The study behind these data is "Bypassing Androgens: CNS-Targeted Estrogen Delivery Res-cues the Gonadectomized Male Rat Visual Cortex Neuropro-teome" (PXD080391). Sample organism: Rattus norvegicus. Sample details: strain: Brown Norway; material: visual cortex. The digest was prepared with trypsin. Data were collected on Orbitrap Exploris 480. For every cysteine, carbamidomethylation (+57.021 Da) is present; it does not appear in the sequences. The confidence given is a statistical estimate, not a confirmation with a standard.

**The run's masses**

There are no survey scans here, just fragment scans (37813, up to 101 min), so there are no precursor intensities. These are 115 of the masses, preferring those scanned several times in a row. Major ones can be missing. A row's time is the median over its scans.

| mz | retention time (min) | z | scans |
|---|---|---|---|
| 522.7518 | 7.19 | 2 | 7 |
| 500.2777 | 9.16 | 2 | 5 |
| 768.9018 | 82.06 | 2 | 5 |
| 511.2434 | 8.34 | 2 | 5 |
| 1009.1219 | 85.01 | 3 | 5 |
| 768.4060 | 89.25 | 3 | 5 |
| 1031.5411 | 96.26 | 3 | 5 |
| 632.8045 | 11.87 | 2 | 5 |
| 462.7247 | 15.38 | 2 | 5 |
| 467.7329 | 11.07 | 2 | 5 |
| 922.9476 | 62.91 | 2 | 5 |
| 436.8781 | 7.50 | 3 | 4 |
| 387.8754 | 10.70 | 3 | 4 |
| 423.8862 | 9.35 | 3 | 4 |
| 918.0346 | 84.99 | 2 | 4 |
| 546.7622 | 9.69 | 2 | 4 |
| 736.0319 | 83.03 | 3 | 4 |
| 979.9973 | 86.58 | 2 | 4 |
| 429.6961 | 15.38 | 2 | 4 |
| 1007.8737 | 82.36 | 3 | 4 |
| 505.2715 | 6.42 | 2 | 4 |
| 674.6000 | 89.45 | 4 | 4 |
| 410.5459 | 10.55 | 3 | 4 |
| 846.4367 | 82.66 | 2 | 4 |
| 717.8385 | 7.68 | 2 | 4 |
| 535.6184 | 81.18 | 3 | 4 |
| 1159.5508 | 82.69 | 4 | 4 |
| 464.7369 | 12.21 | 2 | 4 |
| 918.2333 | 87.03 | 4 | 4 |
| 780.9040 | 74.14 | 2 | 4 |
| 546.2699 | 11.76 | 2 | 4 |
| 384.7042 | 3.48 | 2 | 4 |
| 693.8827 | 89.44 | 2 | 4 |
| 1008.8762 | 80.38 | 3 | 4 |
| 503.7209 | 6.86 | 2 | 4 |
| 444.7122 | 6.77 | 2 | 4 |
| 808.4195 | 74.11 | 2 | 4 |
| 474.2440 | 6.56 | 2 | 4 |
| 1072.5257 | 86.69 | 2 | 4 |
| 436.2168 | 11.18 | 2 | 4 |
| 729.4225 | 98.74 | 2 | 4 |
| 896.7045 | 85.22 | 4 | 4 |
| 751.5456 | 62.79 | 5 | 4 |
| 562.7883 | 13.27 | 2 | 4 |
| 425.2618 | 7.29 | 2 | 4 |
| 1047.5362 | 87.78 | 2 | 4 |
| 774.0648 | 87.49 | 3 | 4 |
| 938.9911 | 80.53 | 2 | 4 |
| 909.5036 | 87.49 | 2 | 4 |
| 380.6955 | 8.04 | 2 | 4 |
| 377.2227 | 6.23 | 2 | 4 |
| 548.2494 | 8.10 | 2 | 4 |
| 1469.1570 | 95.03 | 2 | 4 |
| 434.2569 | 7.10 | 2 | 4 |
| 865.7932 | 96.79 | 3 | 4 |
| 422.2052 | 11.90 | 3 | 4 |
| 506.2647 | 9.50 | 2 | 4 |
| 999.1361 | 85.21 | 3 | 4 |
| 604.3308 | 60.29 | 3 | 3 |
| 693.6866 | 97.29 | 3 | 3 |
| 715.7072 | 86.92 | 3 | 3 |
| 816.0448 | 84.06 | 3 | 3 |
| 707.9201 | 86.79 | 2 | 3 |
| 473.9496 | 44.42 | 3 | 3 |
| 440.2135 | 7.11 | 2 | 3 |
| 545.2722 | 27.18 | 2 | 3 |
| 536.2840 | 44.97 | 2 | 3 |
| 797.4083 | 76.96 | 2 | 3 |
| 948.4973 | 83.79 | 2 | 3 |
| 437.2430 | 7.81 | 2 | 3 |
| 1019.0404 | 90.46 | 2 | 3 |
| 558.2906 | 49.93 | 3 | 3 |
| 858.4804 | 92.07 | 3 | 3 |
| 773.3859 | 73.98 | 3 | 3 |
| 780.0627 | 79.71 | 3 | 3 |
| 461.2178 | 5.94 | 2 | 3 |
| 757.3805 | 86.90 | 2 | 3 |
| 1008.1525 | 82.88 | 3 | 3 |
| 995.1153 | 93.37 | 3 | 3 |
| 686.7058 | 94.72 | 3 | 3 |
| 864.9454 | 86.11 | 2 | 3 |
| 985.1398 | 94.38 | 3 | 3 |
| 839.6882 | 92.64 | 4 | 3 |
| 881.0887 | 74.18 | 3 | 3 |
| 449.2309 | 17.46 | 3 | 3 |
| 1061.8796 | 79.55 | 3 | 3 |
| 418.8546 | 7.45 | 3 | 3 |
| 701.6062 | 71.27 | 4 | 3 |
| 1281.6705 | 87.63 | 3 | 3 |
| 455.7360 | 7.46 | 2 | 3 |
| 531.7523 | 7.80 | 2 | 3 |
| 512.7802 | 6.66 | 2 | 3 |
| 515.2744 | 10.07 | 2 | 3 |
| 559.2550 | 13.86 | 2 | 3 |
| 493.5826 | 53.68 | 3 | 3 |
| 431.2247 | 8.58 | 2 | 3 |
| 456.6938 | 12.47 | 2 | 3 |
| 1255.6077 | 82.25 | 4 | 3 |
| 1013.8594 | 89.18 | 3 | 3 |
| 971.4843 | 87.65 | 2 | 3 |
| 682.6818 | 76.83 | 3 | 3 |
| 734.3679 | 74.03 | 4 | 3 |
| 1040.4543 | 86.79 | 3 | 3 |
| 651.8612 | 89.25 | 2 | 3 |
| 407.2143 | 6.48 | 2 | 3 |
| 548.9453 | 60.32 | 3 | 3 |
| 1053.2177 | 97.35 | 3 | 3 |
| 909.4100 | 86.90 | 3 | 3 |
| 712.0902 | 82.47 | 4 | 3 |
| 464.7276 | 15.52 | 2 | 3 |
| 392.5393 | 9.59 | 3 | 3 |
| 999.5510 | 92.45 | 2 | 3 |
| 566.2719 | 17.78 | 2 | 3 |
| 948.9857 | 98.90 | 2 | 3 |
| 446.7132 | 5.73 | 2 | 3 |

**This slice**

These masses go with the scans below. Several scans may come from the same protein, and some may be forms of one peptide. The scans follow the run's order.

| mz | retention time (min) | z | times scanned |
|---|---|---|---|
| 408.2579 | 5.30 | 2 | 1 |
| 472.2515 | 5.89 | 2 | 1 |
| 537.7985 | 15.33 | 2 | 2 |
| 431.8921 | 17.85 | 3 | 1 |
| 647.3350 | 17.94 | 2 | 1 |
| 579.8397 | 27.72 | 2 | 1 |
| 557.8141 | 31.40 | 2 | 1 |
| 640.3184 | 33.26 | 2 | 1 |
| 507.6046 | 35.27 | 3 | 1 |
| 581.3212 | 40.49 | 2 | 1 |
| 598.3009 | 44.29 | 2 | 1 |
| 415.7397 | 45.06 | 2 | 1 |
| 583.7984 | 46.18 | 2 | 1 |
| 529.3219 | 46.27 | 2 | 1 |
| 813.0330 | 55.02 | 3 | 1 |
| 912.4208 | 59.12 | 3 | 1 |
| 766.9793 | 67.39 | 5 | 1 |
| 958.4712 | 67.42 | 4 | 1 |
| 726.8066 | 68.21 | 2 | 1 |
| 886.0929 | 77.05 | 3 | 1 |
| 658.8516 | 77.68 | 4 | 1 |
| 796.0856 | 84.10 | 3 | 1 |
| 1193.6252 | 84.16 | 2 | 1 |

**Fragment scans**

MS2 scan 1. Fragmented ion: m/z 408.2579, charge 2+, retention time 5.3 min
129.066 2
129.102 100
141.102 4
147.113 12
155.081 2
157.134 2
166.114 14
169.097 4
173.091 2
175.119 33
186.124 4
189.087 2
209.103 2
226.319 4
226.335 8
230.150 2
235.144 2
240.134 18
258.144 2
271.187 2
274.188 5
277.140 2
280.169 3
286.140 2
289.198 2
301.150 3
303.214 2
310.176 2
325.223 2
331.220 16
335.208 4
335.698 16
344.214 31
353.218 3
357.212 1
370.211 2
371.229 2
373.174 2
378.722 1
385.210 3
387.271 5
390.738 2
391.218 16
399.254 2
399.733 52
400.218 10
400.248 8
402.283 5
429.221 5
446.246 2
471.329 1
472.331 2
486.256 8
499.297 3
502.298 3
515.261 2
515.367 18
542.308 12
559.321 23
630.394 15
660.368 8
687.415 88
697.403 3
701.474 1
Peak annotations:
147.11: y1 +K
303.21: y2 +R
402.28: y3 +V
515.37: y4 +I
630.39: y5 +D
687.42: y6 +G
344.21: y6++
186.12: b2 +KG
301.15: b3 +D
335.21: b6++ +IVR
129.10: y1-H2O
335.70: y6-NH3++
169.10: b2-NH3
399.25: p-H2O++
286.14: internal GDI
385.21: internal GDIV
Possible sequences:
#1 KGDIVRK 0.99
From: Similar to Vacuolar protein sorting 26 homolog (VPS26 protein homolog), isoform CRA_a (Vps26b, M0R4K2)

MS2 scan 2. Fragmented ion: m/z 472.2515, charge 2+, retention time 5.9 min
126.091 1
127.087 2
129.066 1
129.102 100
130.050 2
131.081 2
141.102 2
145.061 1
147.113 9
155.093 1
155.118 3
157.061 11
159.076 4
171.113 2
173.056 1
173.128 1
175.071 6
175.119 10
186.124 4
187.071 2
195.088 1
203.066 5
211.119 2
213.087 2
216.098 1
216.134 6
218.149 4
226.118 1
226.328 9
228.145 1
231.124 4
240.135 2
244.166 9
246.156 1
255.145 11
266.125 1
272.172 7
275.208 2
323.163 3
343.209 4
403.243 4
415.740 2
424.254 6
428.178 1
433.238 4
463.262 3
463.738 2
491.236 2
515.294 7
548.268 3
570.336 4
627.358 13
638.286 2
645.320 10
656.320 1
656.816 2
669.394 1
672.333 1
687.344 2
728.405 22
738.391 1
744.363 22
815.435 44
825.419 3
Peak annotations:
175.12: y1 +R
272.17: y2 +P
343.21: y3 +A
515.29: y5 +AT
687.34: y7 +GD
744.36: y8 +G
672.33: b8
255.15: y2-NH3
240.14: b3-NH3
463.74: p-NH3++
Possible sequences:
#1 KAGGDATAPR 0.99
From: Large ribosomal subunit protein eL6 (Rpl6, P21533)

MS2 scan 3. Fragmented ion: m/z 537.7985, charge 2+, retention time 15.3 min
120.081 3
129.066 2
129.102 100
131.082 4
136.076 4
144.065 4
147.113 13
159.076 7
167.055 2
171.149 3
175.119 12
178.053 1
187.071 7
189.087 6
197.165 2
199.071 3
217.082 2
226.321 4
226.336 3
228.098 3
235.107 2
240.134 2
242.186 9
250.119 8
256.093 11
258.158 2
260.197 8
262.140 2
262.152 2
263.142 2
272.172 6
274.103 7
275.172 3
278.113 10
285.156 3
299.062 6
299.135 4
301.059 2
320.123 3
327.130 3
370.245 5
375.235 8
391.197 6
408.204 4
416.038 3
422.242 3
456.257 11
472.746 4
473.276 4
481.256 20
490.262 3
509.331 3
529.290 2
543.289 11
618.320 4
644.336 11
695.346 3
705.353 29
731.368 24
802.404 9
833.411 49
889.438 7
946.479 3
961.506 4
Peak annotations:
175.12: y1 +R
262.15: y2 +S
375.24: y3 +L
490.26: y4 +D
618.32: y5 +Q
705.35: y6 +S
833.41: y7 +Q
961.51: y8 +K
481.26: y8++
242.19: b2 +IK
370.25: b3 +Q
408.20: y7-H2O++
472.75: y8-NH3++
529.29: p-NH3++
Possible sequences:
#1 IKQSQDLSR 0.99
From: Mitochondrial fission regulator 1-like (Mtfr1l, Q5XII9)
Another precursor seems to contribute: ADSASTSPSPR [z=2] - b2 187.07, y2 272.17, b3 274.10, y4 456.26, y5 543.29, y6 644.34, y7 731.37, y8 802.40, y9 889.44

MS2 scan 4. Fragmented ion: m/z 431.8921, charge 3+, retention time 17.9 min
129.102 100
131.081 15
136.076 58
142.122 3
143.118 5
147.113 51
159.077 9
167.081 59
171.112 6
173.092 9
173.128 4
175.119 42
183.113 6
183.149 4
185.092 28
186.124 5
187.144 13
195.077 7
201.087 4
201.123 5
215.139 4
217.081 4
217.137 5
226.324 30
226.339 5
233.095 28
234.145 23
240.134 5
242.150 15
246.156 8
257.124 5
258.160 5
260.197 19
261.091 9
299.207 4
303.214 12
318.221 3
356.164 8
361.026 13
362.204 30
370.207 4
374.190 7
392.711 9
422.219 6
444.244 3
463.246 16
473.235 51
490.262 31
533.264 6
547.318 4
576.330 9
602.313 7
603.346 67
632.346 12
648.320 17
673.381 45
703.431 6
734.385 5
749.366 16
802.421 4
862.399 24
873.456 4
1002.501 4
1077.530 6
Peak annotations:
175.12: y1 +R
303.21: y2 +K
463.25: y3 +C
576.33: y4 +L
673.38: y5 +P
802.42: y6 +E
873.46: y7 +A
1002.50: y8 +E
392.71: y6-H2O++
136.08: imm(Y)
Possible sequences:
#1 YKEAEPLCKR 0.99
From: Kinesin light chain 1 (Klc1, P37285)

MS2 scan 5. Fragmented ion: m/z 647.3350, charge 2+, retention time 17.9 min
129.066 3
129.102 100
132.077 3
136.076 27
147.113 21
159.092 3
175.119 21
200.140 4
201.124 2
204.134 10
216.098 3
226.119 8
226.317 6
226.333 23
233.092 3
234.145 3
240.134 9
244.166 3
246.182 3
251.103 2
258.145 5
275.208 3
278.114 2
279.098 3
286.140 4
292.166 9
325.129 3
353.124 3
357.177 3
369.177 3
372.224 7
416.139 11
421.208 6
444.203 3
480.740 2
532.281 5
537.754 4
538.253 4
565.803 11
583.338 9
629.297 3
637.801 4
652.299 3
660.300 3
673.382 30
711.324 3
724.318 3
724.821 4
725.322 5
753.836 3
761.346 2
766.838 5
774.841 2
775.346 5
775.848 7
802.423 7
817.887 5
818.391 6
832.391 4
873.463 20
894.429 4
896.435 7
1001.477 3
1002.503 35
Same neutral mass as scan 4, at another charge and at about the same time. Recurring here: that scan's y1, y5, y6, y7 and y8.
Peak annotations:
175.12: y1 +R
673.38: y5
802.42: y6 +E
873.46: y7 +A
1002.50: y8 +E
565.80: y9++ +K
292.17: b2 +YK
421.21: b3 +E
136.08: imm(Y)
Possible sequences:
#1 YKEAEPLCKR 0.99
From: Kinesin light chain 1 (Klc1, P37285)

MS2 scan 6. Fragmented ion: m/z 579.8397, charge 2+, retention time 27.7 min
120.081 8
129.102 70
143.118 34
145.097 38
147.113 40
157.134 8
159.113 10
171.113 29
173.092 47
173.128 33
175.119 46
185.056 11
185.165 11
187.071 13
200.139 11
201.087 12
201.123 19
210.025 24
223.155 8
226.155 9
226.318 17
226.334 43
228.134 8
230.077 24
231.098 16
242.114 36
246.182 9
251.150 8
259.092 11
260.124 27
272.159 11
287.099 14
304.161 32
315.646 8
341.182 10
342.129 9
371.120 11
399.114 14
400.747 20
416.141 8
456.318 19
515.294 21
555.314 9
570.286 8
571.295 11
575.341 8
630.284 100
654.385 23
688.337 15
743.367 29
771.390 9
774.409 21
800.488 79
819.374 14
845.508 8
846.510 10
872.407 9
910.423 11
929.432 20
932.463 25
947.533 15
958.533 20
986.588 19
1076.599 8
Peak annotations:
147.11: y1 +K
246.18: y2 +V
575.34: y5 +VET
800.49: y7 +PK
400.75: y7++
986.59: y9 +SV
173.09: b2 +TA
260.12: b3 +S
129.10: y1-H2O
242.11: b3-H2O
341.18: b4-H2O
145.10: a2
555.31: internal PKVET
654.39: internal PKVETV
Possible sequences:
#1 TASVPKVETVK 0.99
From: Eukaryotic translation initiation factor 5 (Eif5, Q07205)
Another precursor seems to contribute: DNGELPNDER [z=2] - y1 175.12, b2 230.08, b3 287.10, y2 304.16, b4 416.14, y5 630.28, y6 743.37, y7 872.41, y8 929.43

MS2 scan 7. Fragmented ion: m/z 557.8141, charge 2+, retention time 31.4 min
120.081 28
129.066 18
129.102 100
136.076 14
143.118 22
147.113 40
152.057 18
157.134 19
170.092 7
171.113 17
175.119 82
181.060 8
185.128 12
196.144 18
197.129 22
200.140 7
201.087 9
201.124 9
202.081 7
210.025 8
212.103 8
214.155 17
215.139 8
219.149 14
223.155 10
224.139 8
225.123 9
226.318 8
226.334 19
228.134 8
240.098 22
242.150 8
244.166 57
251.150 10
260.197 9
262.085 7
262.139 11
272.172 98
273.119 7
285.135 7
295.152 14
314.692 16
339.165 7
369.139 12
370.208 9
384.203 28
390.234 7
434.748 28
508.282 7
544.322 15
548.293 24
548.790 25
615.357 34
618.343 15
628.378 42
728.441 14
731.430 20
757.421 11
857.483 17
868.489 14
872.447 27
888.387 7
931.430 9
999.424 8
Peak annotations:
147.11: y1 +K
262.14: y2 +D
390.23: y3 +K
618.34: y5 +LD
731.43: y6 +I
868.49: y7 +H
434.75: y7++
508.28: y8++ +F
384.20: b3 +VFH
129.10: y1-H2O
219.15: a2
120.08: imm(F)
Possible sequences:
#1 VFHILDKDK 0.99
From: Parvalbumin alpha (Pvalb, P02625)

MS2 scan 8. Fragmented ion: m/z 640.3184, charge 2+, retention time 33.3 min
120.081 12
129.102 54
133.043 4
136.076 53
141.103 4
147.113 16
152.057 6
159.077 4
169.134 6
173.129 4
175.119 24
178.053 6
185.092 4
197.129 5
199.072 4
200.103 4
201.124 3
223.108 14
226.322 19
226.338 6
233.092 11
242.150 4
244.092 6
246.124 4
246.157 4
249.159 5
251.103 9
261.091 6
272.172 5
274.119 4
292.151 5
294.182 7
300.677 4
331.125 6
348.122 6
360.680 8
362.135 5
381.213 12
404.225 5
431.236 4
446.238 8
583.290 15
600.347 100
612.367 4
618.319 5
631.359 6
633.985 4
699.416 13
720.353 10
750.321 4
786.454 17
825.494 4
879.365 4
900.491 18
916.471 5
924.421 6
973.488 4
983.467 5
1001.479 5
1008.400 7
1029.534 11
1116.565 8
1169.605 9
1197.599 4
Peak annotations:
175.12: y1 +R
404.23: y3 +TQ
600.35: y5 +PV
300.68: y5++
699.42: y6 +V
786.45: y7 +S
900.49: y8 +N
1029.53: y9 +E
1116.57: y10 +S
251.10: b2 +YS
233.09: b2-H2O
362.14: b3-H2O
223.11: a2
169.13: internal VP-CO
173.13: internal VT-CO
197.13: internal VP
201.12: internal VT
244.09: internal EN
331.13: internal SEN
136.08: imm(Y)
Possible sequences:
#1 YSENSVPVTQR 0.99
From: RGD1566320 (Predicted) (Smim26, A6K766)

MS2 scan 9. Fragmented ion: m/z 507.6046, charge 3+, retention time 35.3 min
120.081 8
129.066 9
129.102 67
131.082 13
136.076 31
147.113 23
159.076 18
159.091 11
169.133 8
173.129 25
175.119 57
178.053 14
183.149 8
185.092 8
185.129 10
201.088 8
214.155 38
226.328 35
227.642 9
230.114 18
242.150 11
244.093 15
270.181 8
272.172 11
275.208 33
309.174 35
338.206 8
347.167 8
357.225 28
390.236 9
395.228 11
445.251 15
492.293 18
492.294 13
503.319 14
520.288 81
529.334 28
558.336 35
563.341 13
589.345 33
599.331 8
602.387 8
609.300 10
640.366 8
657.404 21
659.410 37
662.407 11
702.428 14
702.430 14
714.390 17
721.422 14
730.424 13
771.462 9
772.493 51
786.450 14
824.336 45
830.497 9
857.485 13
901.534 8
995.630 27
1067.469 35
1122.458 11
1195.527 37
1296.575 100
Peak annotations:
147.11: y1 +K
563.34: y5
662.41: y6 +V
129.10: y1-H2O
Possible sequences:
#1 ACKVDSPTVTTTLK 0.60
From: Kinesin light chain 1 (Klc1, P37285), if the peptide is right
Another precursor seems to contribute: TVRYPITQSRPGCYGDR [z=4] - y1 175.12, y3 347.17, b3 357.23, b4 520.29, b6 730.42, y7 824.34, y9 1067.47, y10 1195.53, y11 1296.58

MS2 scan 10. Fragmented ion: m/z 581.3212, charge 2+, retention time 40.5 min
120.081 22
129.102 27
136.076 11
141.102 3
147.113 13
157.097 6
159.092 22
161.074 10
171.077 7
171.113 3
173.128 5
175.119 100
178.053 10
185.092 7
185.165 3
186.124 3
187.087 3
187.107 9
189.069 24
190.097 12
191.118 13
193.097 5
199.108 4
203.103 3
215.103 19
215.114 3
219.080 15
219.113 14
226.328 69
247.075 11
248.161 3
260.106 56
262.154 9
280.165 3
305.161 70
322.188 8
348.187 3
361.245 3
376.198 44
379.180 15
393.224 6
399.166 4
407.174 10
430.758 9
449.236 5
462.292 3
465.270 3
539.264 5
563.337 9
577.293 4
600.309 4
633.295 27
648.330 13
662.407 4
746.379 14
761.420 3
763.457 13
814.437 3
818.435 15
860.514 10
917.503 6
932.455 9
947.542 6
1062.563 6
Peak annotations:
147.11: y1 +K
361.25: y3 +TL
462.29: y4 +T
563.34: y5 +T
662.41: y6 +V
763.46: y7 +T
860.51: y8 +P
430.76: y8++
947.54: y9 +S
1062.56: y10 +D
215.10: b2 +VD
129.10: y1-H2O
465.27: y9-H2O++
187.11: a2
Possible sequences:
#1 VDSPTVTTTLK 0.90
From: Kinesin light chain 1 (Klc1, P37285)

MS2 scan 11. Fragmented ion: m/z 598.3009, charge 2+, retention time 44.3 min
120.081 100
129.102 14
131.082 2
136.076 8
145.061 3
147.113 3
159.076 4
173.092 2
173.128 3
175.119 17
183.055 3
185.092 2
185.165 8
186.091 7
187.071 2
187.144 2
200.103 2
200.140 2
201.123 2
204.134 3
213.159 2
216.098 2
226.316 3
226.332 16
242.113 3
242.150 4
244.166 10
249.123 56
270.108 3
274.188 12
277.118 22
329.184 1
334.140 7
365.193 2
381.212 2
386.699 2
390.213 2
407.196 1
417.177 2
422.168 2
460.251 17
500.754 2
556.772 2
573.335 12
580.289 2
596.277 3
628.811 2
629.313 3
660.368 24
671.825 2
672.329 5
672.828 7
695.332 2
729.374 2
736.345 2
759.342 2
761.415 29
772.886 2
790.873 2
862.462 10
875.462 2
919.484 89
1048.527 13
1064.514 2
Peak annotations:
175.12: y1 +R
274.19: y2 +V
460.25: y4 +GE
573.34: y5 +L
660.37: y6 +S
761.42: y7 +T
381.21: y7++
862.46: y8 +T
919.48: y9 +G
1048.53: y10 +E
277.12: b2 +FE
334.14: b3 +G
736.35: b7
417.18: b4-H2O
249.12: a2
131.08: internal GT-CO
159.08: internal GT
173.13: internal SL-CO
187.07: internal EG
201.12: internal SL
120.08: imm(F)
Possible sequences:
#1 FEGTTSLGEVR 0.99
From: Similar to Vacuolar protein sorting 26 homolog (VPS26 protein homolog), isoform CRA_a (Vps26b, M0R4K2)

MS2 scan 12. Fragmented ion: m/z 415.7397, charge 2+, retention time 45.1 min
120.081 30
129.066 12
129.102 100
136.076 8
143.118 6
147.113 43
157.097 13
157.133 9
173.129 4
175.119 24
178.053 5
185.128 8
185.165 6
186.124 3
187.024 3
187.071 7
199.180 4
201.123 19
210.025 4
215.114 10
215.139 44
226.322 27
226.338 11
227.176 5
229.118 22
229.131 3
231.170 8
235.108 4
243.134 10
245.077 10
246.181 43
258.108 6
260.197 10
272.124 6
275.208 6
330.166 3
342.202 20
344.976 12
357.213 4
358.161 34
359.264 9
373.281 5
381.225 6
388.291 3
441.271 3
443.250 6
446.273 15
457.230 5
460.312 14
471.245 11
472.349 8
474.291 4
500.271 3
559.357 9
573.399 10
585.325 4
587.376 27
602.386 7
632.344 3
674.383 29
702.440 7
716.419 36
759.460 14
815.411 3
Peak annotations:
175.12: y1 +R
446.27: y4 +SLA
559.36: y5 +L
674.38: y6 +D
157.10: b2 +GV
272.12: b3 +D
585.33: b6 +LSL
229.13: y2-NH3
129.10: a2
Possible sequences:
#1 GVDLSLAR 0.98
From: Calcium/calmodulin-dependent protein kinase kinase 2 (Camkk2, O88831)

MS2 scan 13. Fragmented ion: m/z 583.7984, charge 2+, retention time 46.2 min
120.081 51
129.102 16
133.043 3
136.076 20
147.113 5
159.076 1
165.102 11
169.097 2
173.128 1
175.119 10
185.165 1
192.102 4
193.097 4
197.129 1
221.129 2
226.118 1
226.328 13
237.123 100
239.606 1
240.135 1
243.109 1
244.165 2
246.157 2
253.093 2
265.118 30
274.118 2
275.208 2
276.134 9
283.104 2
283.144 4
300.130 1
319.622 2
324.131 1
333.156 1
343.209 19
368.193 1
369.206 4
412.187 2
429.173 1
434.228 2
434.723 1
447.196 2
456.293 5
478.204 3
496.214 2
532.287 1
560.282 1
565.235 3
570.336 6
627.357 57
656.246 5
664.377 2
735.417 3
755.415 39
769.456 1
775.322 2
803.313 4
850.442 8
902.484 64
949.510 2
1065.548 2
Peak annotations:
175.12: y1 +R
246.16: y2 +A
343.21: y3 +P
456.29: y4 +L
570.34: y5 +N
627.36: y6 +G
755.42: y7 +Q
902.48: y8 +F
1065.55: y9 +Y
265.12: b2 +TY
412.19: b3 +F
237.12: a2
169.10: internal PA
276.13: internal FQ
300.13: internal QGN
333.16: internal FQG
447.20: internal FQGN
120.08: imm(F)
136.08: imm(Y)
Possible sequences:
#1 TYFQGNLPAR 0.99
From: 2-iminobutanoate/2-iminopropanoate deaminase (Rida, P52759)
Another precursor seems to contribute: HDAATCFVDAGNAFKK [z=3] - y1 147.11, b2 253.09, y2 275.21, b3 324.13, b5 496.21, b6 656.25, y6 664.38, y7 735.42, b7 803.31, y8 850.44, y9 949.51

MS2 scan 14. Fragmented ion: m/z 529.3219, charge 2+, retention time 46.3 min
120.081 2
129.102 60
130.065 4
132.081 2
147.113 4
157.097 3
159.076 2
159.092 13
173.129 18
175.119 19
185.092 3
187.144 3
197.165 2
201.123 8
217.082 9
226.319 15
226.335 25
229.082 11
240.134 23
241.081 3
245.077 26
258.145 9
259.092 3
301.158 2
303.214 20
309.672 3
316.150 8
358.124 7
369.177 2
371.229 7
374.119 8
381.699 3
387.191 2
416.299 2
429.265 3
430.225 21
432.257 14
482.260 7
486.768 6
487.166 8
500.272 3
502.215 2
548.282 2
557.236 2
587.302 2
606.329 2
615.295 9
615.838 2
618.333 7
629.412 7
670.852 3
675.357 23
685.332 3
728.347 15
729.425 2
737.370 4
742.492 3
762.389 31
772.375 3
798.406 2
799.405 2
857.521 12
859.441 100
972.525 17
Peak annotations:
147.11: y1 +K
303.21: y2 +R
416.30: y3 +L
629.41: y5 +NV
742.49: y6 +I
857.52: y7 +D
429.27: y7++
201.12: b2 +SL
316.15: b3 +D
129.10: y1-H2O
173.13: a2
Possible sequences:
#1 SLDINVLRK 0.90
From: Smap2 protein (Smap2, B1WBX6)

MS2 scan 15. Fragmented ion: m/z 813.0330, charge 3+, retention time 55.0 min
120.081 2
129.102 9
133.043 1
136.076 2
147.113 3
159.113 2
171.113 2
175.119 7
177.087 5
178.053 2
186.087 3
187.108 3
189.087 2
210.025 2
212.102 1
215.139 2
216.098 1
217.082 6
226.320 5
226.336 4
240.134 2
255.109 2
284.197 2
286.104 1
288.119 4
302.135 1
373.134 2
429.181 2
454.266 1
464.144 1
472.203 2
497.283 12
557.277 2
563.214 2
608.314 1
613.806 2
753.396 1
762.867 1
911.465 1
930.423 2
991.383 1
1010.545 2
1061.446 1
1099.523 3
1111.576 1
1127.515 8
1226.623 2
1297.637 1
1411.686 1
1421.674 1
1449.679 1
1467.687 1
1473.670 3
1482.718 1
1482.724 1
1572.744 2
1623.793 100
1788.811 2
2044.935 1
Peak annotations:
177.09: y2 +AS
187.11: b2 +VS
302.14: b3 +D
563.21: b5 +CT
991.38: b9
1473.67: b14
1572.74: b15 +V
1788.81: b17 +TD
930.42: b18++ +A
2044.94: b20 +NA
288.12: y3-H2O
159.11: a2
133.04: imm(C(cam))
Possible sequences:
#1 VSDCTPAMEKPVSAVTDANASEAS 0.90
From: a variant or close relative of Golgi reassembly-stacking protein 2 (Gorasp2, Q9R064)

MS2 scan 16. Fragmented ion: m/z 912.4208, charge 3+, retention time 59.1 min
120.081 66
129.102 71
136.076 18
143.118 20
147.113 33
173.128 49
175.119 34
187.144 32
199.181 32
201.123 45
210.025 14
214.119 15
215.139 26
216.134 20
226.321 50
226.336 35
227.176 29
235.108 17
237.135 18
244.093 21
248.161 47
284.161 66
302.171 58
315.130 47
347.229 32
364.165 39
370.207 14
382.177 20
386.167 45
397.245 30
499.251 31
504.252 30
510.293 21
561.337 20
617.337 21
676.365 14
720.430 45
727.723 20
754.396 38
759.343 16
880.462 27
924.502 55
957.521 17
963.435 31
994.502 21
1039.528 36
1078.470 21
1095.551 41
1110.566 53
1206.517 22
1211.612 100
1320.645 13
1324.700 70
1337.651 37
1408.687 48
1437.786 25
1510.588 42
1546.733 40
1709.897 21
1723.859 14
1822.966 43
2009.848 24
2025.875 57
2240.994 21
Peak annotations:
175.12: y1 +R
561.34: y5
676.37: y6 +D
963.44: y9 +GDD
1078.47: y10 +D
1206.52: y11 +Q
2025.88: y18
2240.99: y20 +SK
235.11: b2 +FS
382.18: b3 +F
364.17: b3-H2O
120.08: imm(F)
Possible sequences:
#1 FSFLSKPVDENHQQDGDDDSLVSR 0.90
From: Nuclear pore complex protein Nup98-Nup96 (Nup98, P49793)
Another precursor seems to contribute: SITIANQTNCPLYVTK [z=2] - y1 147.11, b2 201.12, y2 248.16, b3 302.17, y3 347.23, y4 510.29, y6 720.43, y7 880.46, y8 994.50, y9 1095.55, y11 1337.65, y12 1408.69

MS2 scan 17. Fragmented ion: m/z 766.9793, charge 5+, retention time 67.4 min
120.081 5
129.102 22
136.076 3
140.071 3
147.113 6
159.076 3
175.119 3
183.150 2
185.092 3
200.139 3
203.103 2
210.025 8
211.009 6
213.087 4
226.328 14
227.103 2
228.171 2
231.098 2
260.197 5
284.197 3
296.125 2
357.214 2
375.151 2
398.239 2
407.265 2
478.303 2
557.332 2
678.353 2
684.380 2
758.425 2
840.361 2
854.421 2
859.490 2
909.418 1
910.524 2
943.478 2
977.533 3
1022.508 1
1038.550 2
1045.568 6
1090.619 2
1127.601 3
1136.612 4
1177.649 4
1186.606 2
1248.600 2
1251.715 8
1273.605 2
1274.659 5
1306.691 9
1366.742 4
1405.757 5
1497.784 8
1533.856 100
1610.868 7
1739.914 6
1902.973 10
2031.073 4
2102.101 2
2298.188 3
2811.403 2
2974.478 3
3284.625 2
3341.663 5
Peak annotations:
175.12: y1 +R
1251.72: y12
1366.74: y13 +D
1497.78: y14 +M
1610.87: y15 +I
1739.91: y16 +E
1902.97: y17 +Y
2031.07: y18 +K
2102.10: y19 +A
2811.40: y25
2974.48: y26 +Y
3284.63: y29 +PNV
3341.66: y30 +G
231.10: b2 +ET
943.48: y17-NH3++
213.09: b2-H2O
203.10: a2
136.08: imm(Y)
Possible sequences:
#1 ETTGTGPNVYHENDTIAKYEIMDGAPVRGESIPIR 0.90
From: Similar to Vacuolar protein sorting 26 homolog (VPS26 protein homolog), isoform CRA_a (Vps26b, M0R4K2)
Another precursor seems to contribute: KVESLQEEIAFLK [z=2] - y1 147.11, b2 228.17, y2 260.20, b3 357.21, y3 407.27, y4 478.30, b5 557.33, y8 977.53, y9 1090.62, b10 1127.60, y10 1177.65, b11 1274.66, y11 1306.69, y12 1405.76

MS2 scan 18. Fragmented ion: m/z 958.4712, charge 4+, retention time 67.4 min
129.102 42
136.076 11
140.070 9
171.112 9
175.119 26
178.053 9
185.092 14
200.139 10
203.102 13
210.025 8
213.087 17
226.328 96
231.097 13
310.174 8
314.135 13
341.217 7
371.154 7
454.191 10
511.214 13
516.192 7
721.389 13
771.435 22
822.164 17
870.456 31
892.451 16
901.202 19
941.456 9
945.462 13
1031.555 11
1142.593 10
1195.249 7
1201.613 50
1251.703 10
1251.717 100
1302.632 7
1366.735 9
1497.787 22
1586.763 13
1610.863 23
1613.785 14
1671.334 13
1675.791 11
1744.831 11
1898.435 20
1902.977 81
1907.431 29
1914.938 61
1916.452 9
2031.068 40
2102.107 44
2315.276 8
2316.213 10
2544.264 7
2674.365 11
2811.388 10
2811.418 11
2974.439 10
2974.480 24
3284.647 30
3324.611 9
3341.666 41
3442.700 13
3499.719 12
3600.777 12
The same neutral mass as scan 17, at another charge and at about the same time. Shared peaks include scan 17's y15, y17, y18, y19, y25, y26, y29 and y30.
Peak annotations:
175.12: y1 +R
771.44: y7
1251.72: y12
1366.74: y13 +D
1497.79: y14 +M
1610.86: y15 +I
870.46: y16++ +E
1902.98: y17 +Y
2031.07: y18 +K
2102.11: y19 +A
2316.21: y21 +TI
2674.37: y24 +END
2811.42: y25 +H
2974.48: y26 +Y
3284.65: y29 +PNV
3341.67: y30 +G
1671.33: y30++
3442.70: y31 +T
3499.72: y32 +G
3600.78: y33 +T
231.10: b2 +ET
3324.61: y30-NH3
213.09: b2-H2O
314.14: b3-H2O
371.15: b4-H2O
203.10: a2
200.14: internal AK
136.08: imm(Y)
Possible sequences:
#1 ETTGTGPNVYHENDTIAKYEIMDGAPVRGESIPIR 0.99
From: Similar to Vacuolar protein sorting 26 homolog (VPS26 protein homolog), isoform CRA_a (Vps26b, M0R4K2)

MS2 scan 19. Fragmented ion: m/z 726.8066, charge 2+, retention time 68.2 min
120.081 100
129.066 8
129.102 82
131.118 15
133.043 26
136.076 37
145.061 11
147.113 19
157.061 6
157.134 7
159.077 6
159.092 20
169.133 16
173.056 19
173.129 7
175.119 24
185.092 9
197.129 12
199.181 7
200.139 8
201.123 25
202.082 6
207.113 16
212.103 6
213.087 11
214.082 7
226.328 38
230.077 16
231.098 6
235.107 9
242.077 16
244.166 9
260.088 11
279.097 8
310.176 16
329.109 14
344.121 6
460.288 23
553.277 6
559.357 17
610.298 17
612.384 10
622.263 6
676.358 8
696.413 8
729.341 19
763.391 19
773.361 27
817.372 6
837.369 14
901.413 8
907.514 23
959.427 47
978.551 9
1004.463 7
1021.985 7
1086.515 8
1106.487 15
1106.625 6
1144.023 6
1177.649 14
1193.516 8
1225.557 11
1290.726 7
Peak annotations:
147.11: y1 +K
310.18: y2 +Y
553.28: y4 +GW
610.30: y5 +G
773.36: y6 +Y
959.43: y8 +GE
1106.49: y9 +F
1193.52: y10 +S
173.06: b2 +DG
260.09: b3 +S
129.10: y1-H2O
242.08: b3-H2O
329.11: b4-H2O
145.06: a2
120.08: imm(F)
136.08: imm(Y)
159.09: imm(W)
Possible sequences:
#1 DGSSFGEYGGWYK 0.99
From: Kinesin light chain 1 (Klc1, P37285)
Another precursor seems to contribute: DLKQEDFQLLCPDGTKKPVTEFATCHLAQAPNHVVVSR [z=6] - y1 175.12, y4 460.29, y5 559.36, y6 696.41, b6 729.34, y8 907.51, y9 978.55, b8 1004.46, y11 1177.65, y12 1290.73

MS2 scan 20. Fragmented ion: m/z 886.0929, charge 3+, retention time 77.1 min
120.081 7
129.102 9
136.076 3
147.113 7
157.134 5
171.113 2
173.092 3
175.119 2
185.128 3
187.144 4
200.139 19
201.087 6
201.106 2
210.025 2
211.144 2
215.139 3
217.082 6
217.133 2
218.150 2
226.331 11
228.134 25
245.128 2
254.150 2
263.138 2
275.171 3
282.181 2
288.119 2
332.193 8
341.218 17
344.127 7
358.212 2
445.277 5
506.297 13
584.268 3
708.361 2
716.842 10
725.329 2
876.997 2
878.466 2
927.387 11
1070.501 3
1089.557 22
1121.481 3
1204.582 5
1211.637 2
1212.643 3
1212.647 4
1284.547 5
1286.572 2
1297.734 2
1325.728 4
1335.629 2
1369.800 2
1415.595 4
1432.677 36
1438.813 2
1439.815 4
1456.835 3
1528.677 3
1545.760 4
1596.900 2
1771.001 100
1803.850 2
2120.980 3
Peak annotations:
215.14: b2 +TL
1545.76: b16
1803.85: b18 +EE
217.08: y2-H2O
288.12: y3-H2O
2120.98: b21-H2O
187.14: a2
120.08: imm(F)
Possible sequences:
#1 TLM[Oxidation]AAGDKDGDGKIGVEEFSTLVAES 0.60
From: Parvalbumin alpha (Pvalb, P02625), if the peptide is right
Another precursor seems to contribute: NLIPMDPNGLSDPYVK [z=2] - y1 147.11, b2 228.13, b3 341.22, y4 506.30, y6 708.36, y8 878.47, y10 1089.56, y11 1204.58, y12 1335.63, y13 1432.68

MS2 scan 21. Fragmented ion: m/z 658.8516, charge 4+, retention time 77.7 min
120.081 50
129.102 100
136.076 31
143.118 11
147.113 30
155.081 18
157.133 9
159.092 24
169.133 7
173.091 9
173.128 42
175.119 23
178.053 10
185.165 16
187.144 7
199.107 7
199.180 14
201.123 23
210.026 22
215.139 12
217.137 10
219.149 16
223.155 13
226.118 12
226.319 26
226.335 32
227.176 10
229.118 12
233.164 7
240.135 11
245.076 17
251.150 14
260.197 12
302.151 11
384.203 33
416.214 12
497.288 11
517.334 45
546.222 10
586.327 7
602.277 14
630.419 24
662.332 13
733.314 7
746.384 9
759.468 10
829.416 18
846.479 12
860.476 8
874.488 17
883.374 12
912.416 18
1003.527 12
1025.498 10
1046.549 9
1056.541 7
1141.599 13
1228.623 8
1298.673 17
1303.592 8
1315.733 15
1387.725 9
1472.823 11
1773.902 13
Peak annotations:
147.11: y1 +K
260.20: y2 +L
187.14: y3++ +I
517.33: y5 +GS
630.42: y6 +L
759.47: y7 +E
874.49: y8 +D
1003.53: y9 +E
384.20: b3 +VFH
497.29: b4 +I
1387.73: b12
129.10: y1-H2O
1228.62: y11-NH3
219.15: a2
120.08: imm(F)
Possible sequences:
#1 VFHILDKDKSGFIEEDELGSILK 0.99
From: Parvalbumin alpha (Pvalb, P02625)

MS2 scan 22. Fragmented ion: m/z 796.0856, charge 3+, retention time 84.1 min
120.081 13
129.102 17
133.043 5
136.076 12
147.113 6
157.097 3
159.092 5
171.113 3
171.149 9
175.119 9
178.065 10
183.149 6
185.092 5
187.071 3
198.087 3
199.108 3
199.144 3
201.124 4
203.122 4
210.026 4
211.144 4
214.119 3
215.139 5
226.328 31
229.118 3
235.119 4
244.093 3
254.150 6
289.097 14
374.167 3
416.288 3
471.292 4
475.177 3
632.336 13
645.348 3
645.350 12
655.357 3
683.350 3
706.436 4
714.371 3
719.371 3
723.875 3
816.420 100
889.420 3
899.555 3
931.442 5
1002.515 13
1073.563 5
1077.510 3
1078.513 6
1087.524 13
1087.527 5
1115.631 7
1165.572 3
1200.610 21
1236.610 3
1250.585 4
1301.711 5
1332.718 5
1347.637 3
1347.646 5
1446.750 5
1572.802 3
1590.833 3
Peak annotations:
175.12: y1 +R
632.34: y6
719.37: y7 +S
816.42: y8 +P
1002.52: y10 +SV
1073.56: y11 +A
374.17: b4
1087.53: b10
1200.61: b11 +L
Possible sequences:
#1 TSNALEKDLDLLASVPSPSSVSR 0.90
From: Smap2 protein (Smap2, B1WBX6)

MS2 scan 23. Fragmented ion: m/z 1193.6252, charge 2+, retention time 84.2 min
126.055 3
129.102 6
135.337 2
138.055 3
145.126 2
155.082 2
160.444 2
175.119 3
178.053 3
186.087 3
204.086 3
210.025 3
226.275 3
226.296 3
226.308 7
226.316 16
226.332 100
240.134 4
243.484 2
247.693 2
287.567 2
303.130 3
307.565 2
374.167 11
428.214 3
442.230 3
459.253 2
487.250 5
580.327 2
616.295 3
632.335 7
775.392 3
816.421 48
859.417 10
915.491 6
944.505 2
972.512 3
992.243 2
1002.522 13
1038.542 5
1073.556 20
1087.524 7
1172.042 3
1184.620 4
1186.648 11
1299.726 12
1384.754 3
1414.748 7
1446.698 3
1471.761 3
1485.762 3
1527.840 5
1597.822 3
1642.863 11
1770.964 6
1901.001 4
The same neutral mass as scan 22, in a different charge state and at about the same time. Recurring here: scan 22's b4, b10, y1, y6, y8, y10 and y11.
Peak annotations:
175.12: y1 +R
632.34: y6
816.42: y8 +PS
915.49: y9 +V
1002.52: y10 +S
1073.56: y11 +A
1186.65: y12 +L
1299.73: y13 +L
1414.75: y14 +D
1527.84: y15 +L
1642.86: y16 +D
1770.96: y17 +K
303.13: b3 +TSN
374.17: b4 +A
487.25: b5 +L
616.30: b6 +E
859.42: b8 +KD
972.51: b9 +L
1087.52: b10 +D
1471.76: b14
459.25: a5
944.51: a9
1184.62: p-H2O++
186.09: internal NA
428.21: internal NALE
Possible sequences:
#1 TSNALEKDLDLLASVPSPSSVSR 0.99
From: Smap2 protein (Smap2, B1WBX6)

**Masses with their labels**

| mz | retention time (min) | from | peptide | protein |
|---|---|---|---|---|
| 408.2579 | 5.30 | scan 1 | KGDIVRK | Vps26b |
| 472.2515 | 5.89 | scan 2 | KAGGDATAPR | Rpl6 |
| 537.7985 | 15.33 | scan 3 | IKQSQDLSR | Mtfr1l |
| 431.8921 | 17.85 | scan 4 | YKEAEPLCKR | Klc1 |
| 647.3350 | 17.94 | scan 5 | YKEAEPLCKR | Klc1 |
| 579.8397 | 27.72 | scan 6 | TASVPKVETVK | Eif5 |
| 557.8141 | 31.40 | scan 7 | VFHILDKDK | Pvalb |
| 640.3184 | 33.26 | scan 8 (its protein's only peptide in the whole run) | YSENSVPVTQR | Smim26 (rests on one peptide) |
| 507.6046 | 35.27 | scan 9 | ACKVDSPTVTTTLK (uncertain) | Klc1, if the peptide is right |
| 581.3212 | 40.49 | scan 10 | VDSPTVTTTLK | Klc1 |
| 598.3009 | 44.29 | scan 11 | FEGTTSLGEVR | Vps26b |
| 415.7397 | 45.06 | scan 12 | GVDLSLAR | Camkk2 |
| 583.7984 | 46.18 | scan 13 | TYFQGNLPAR | Rida |
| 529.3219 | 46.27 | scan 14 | SLDINVLRK | Smap2 |
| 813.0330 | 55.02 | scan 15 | VSDCTPAMEKPVSAVTDANASEAS | a variant or close relative of Gorasp2 |
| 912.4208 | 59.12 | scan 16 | FSFLSKPVDENHQQDGDDDSLVSR | Nup98 |
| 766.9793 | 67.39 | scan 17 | ETTGTGPNVYHENDTIAKYEIMDGAPVRGESIPIR | Vps26b |
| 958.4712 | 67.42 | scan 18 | ETTGTGPNVYHENDTIAKYEIMDGAPVRGESIPIR | Vps26b |
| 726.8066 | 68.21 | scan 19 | DGSSFGEYGGWYK | Klc1 |
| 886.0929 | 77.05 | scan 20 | TLM[Oxidation]AAGDKDGDGKIGVEEFSTLVAES (uncertain) | Pvalb, if the peptide is right |
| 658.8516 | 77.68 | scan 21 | VFHILDKDKSGFIEEDELGSILK | Pvalb |
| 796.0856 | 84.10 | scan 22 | TSNALEKDLDLLASVPSPSSVSR | Smap2 |
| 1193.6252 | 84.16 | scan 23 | TSNALEKDLDLLASVPSPSSVSR | Smap2 |

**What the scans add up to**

- Scans 1, 11, 17 and 18: 3 peptides of Similar to Vacuolar protein sorting 26 homolog (VPS26 protein homolog), isoform CRA_a (Vps26b, M0R4K2). These scans cover residues 213-247, 295-301 and 314-324 of its 336 residues.
- Scans 4, 5, 10 and 19: 3 peptides of Kinesin light chain 1 (Klc1, P37285). These scans cover residues 313-322, 442-454 and 458-468 of its 560 residues. Scan 9 may belong here too.
- Scans 7 and 21: 2 peptides of Parvalbumin alpha (Pvalb, P02625). These scans cover residues 47-69 of its 110 residues. Scan 20 may belong here too.
- Scans 14, 22 and 23: 2 peptides of Smap2 protein (Smap2, B1WBX6). These scans cover residues 127-135 and 203-225 of its 428 residues.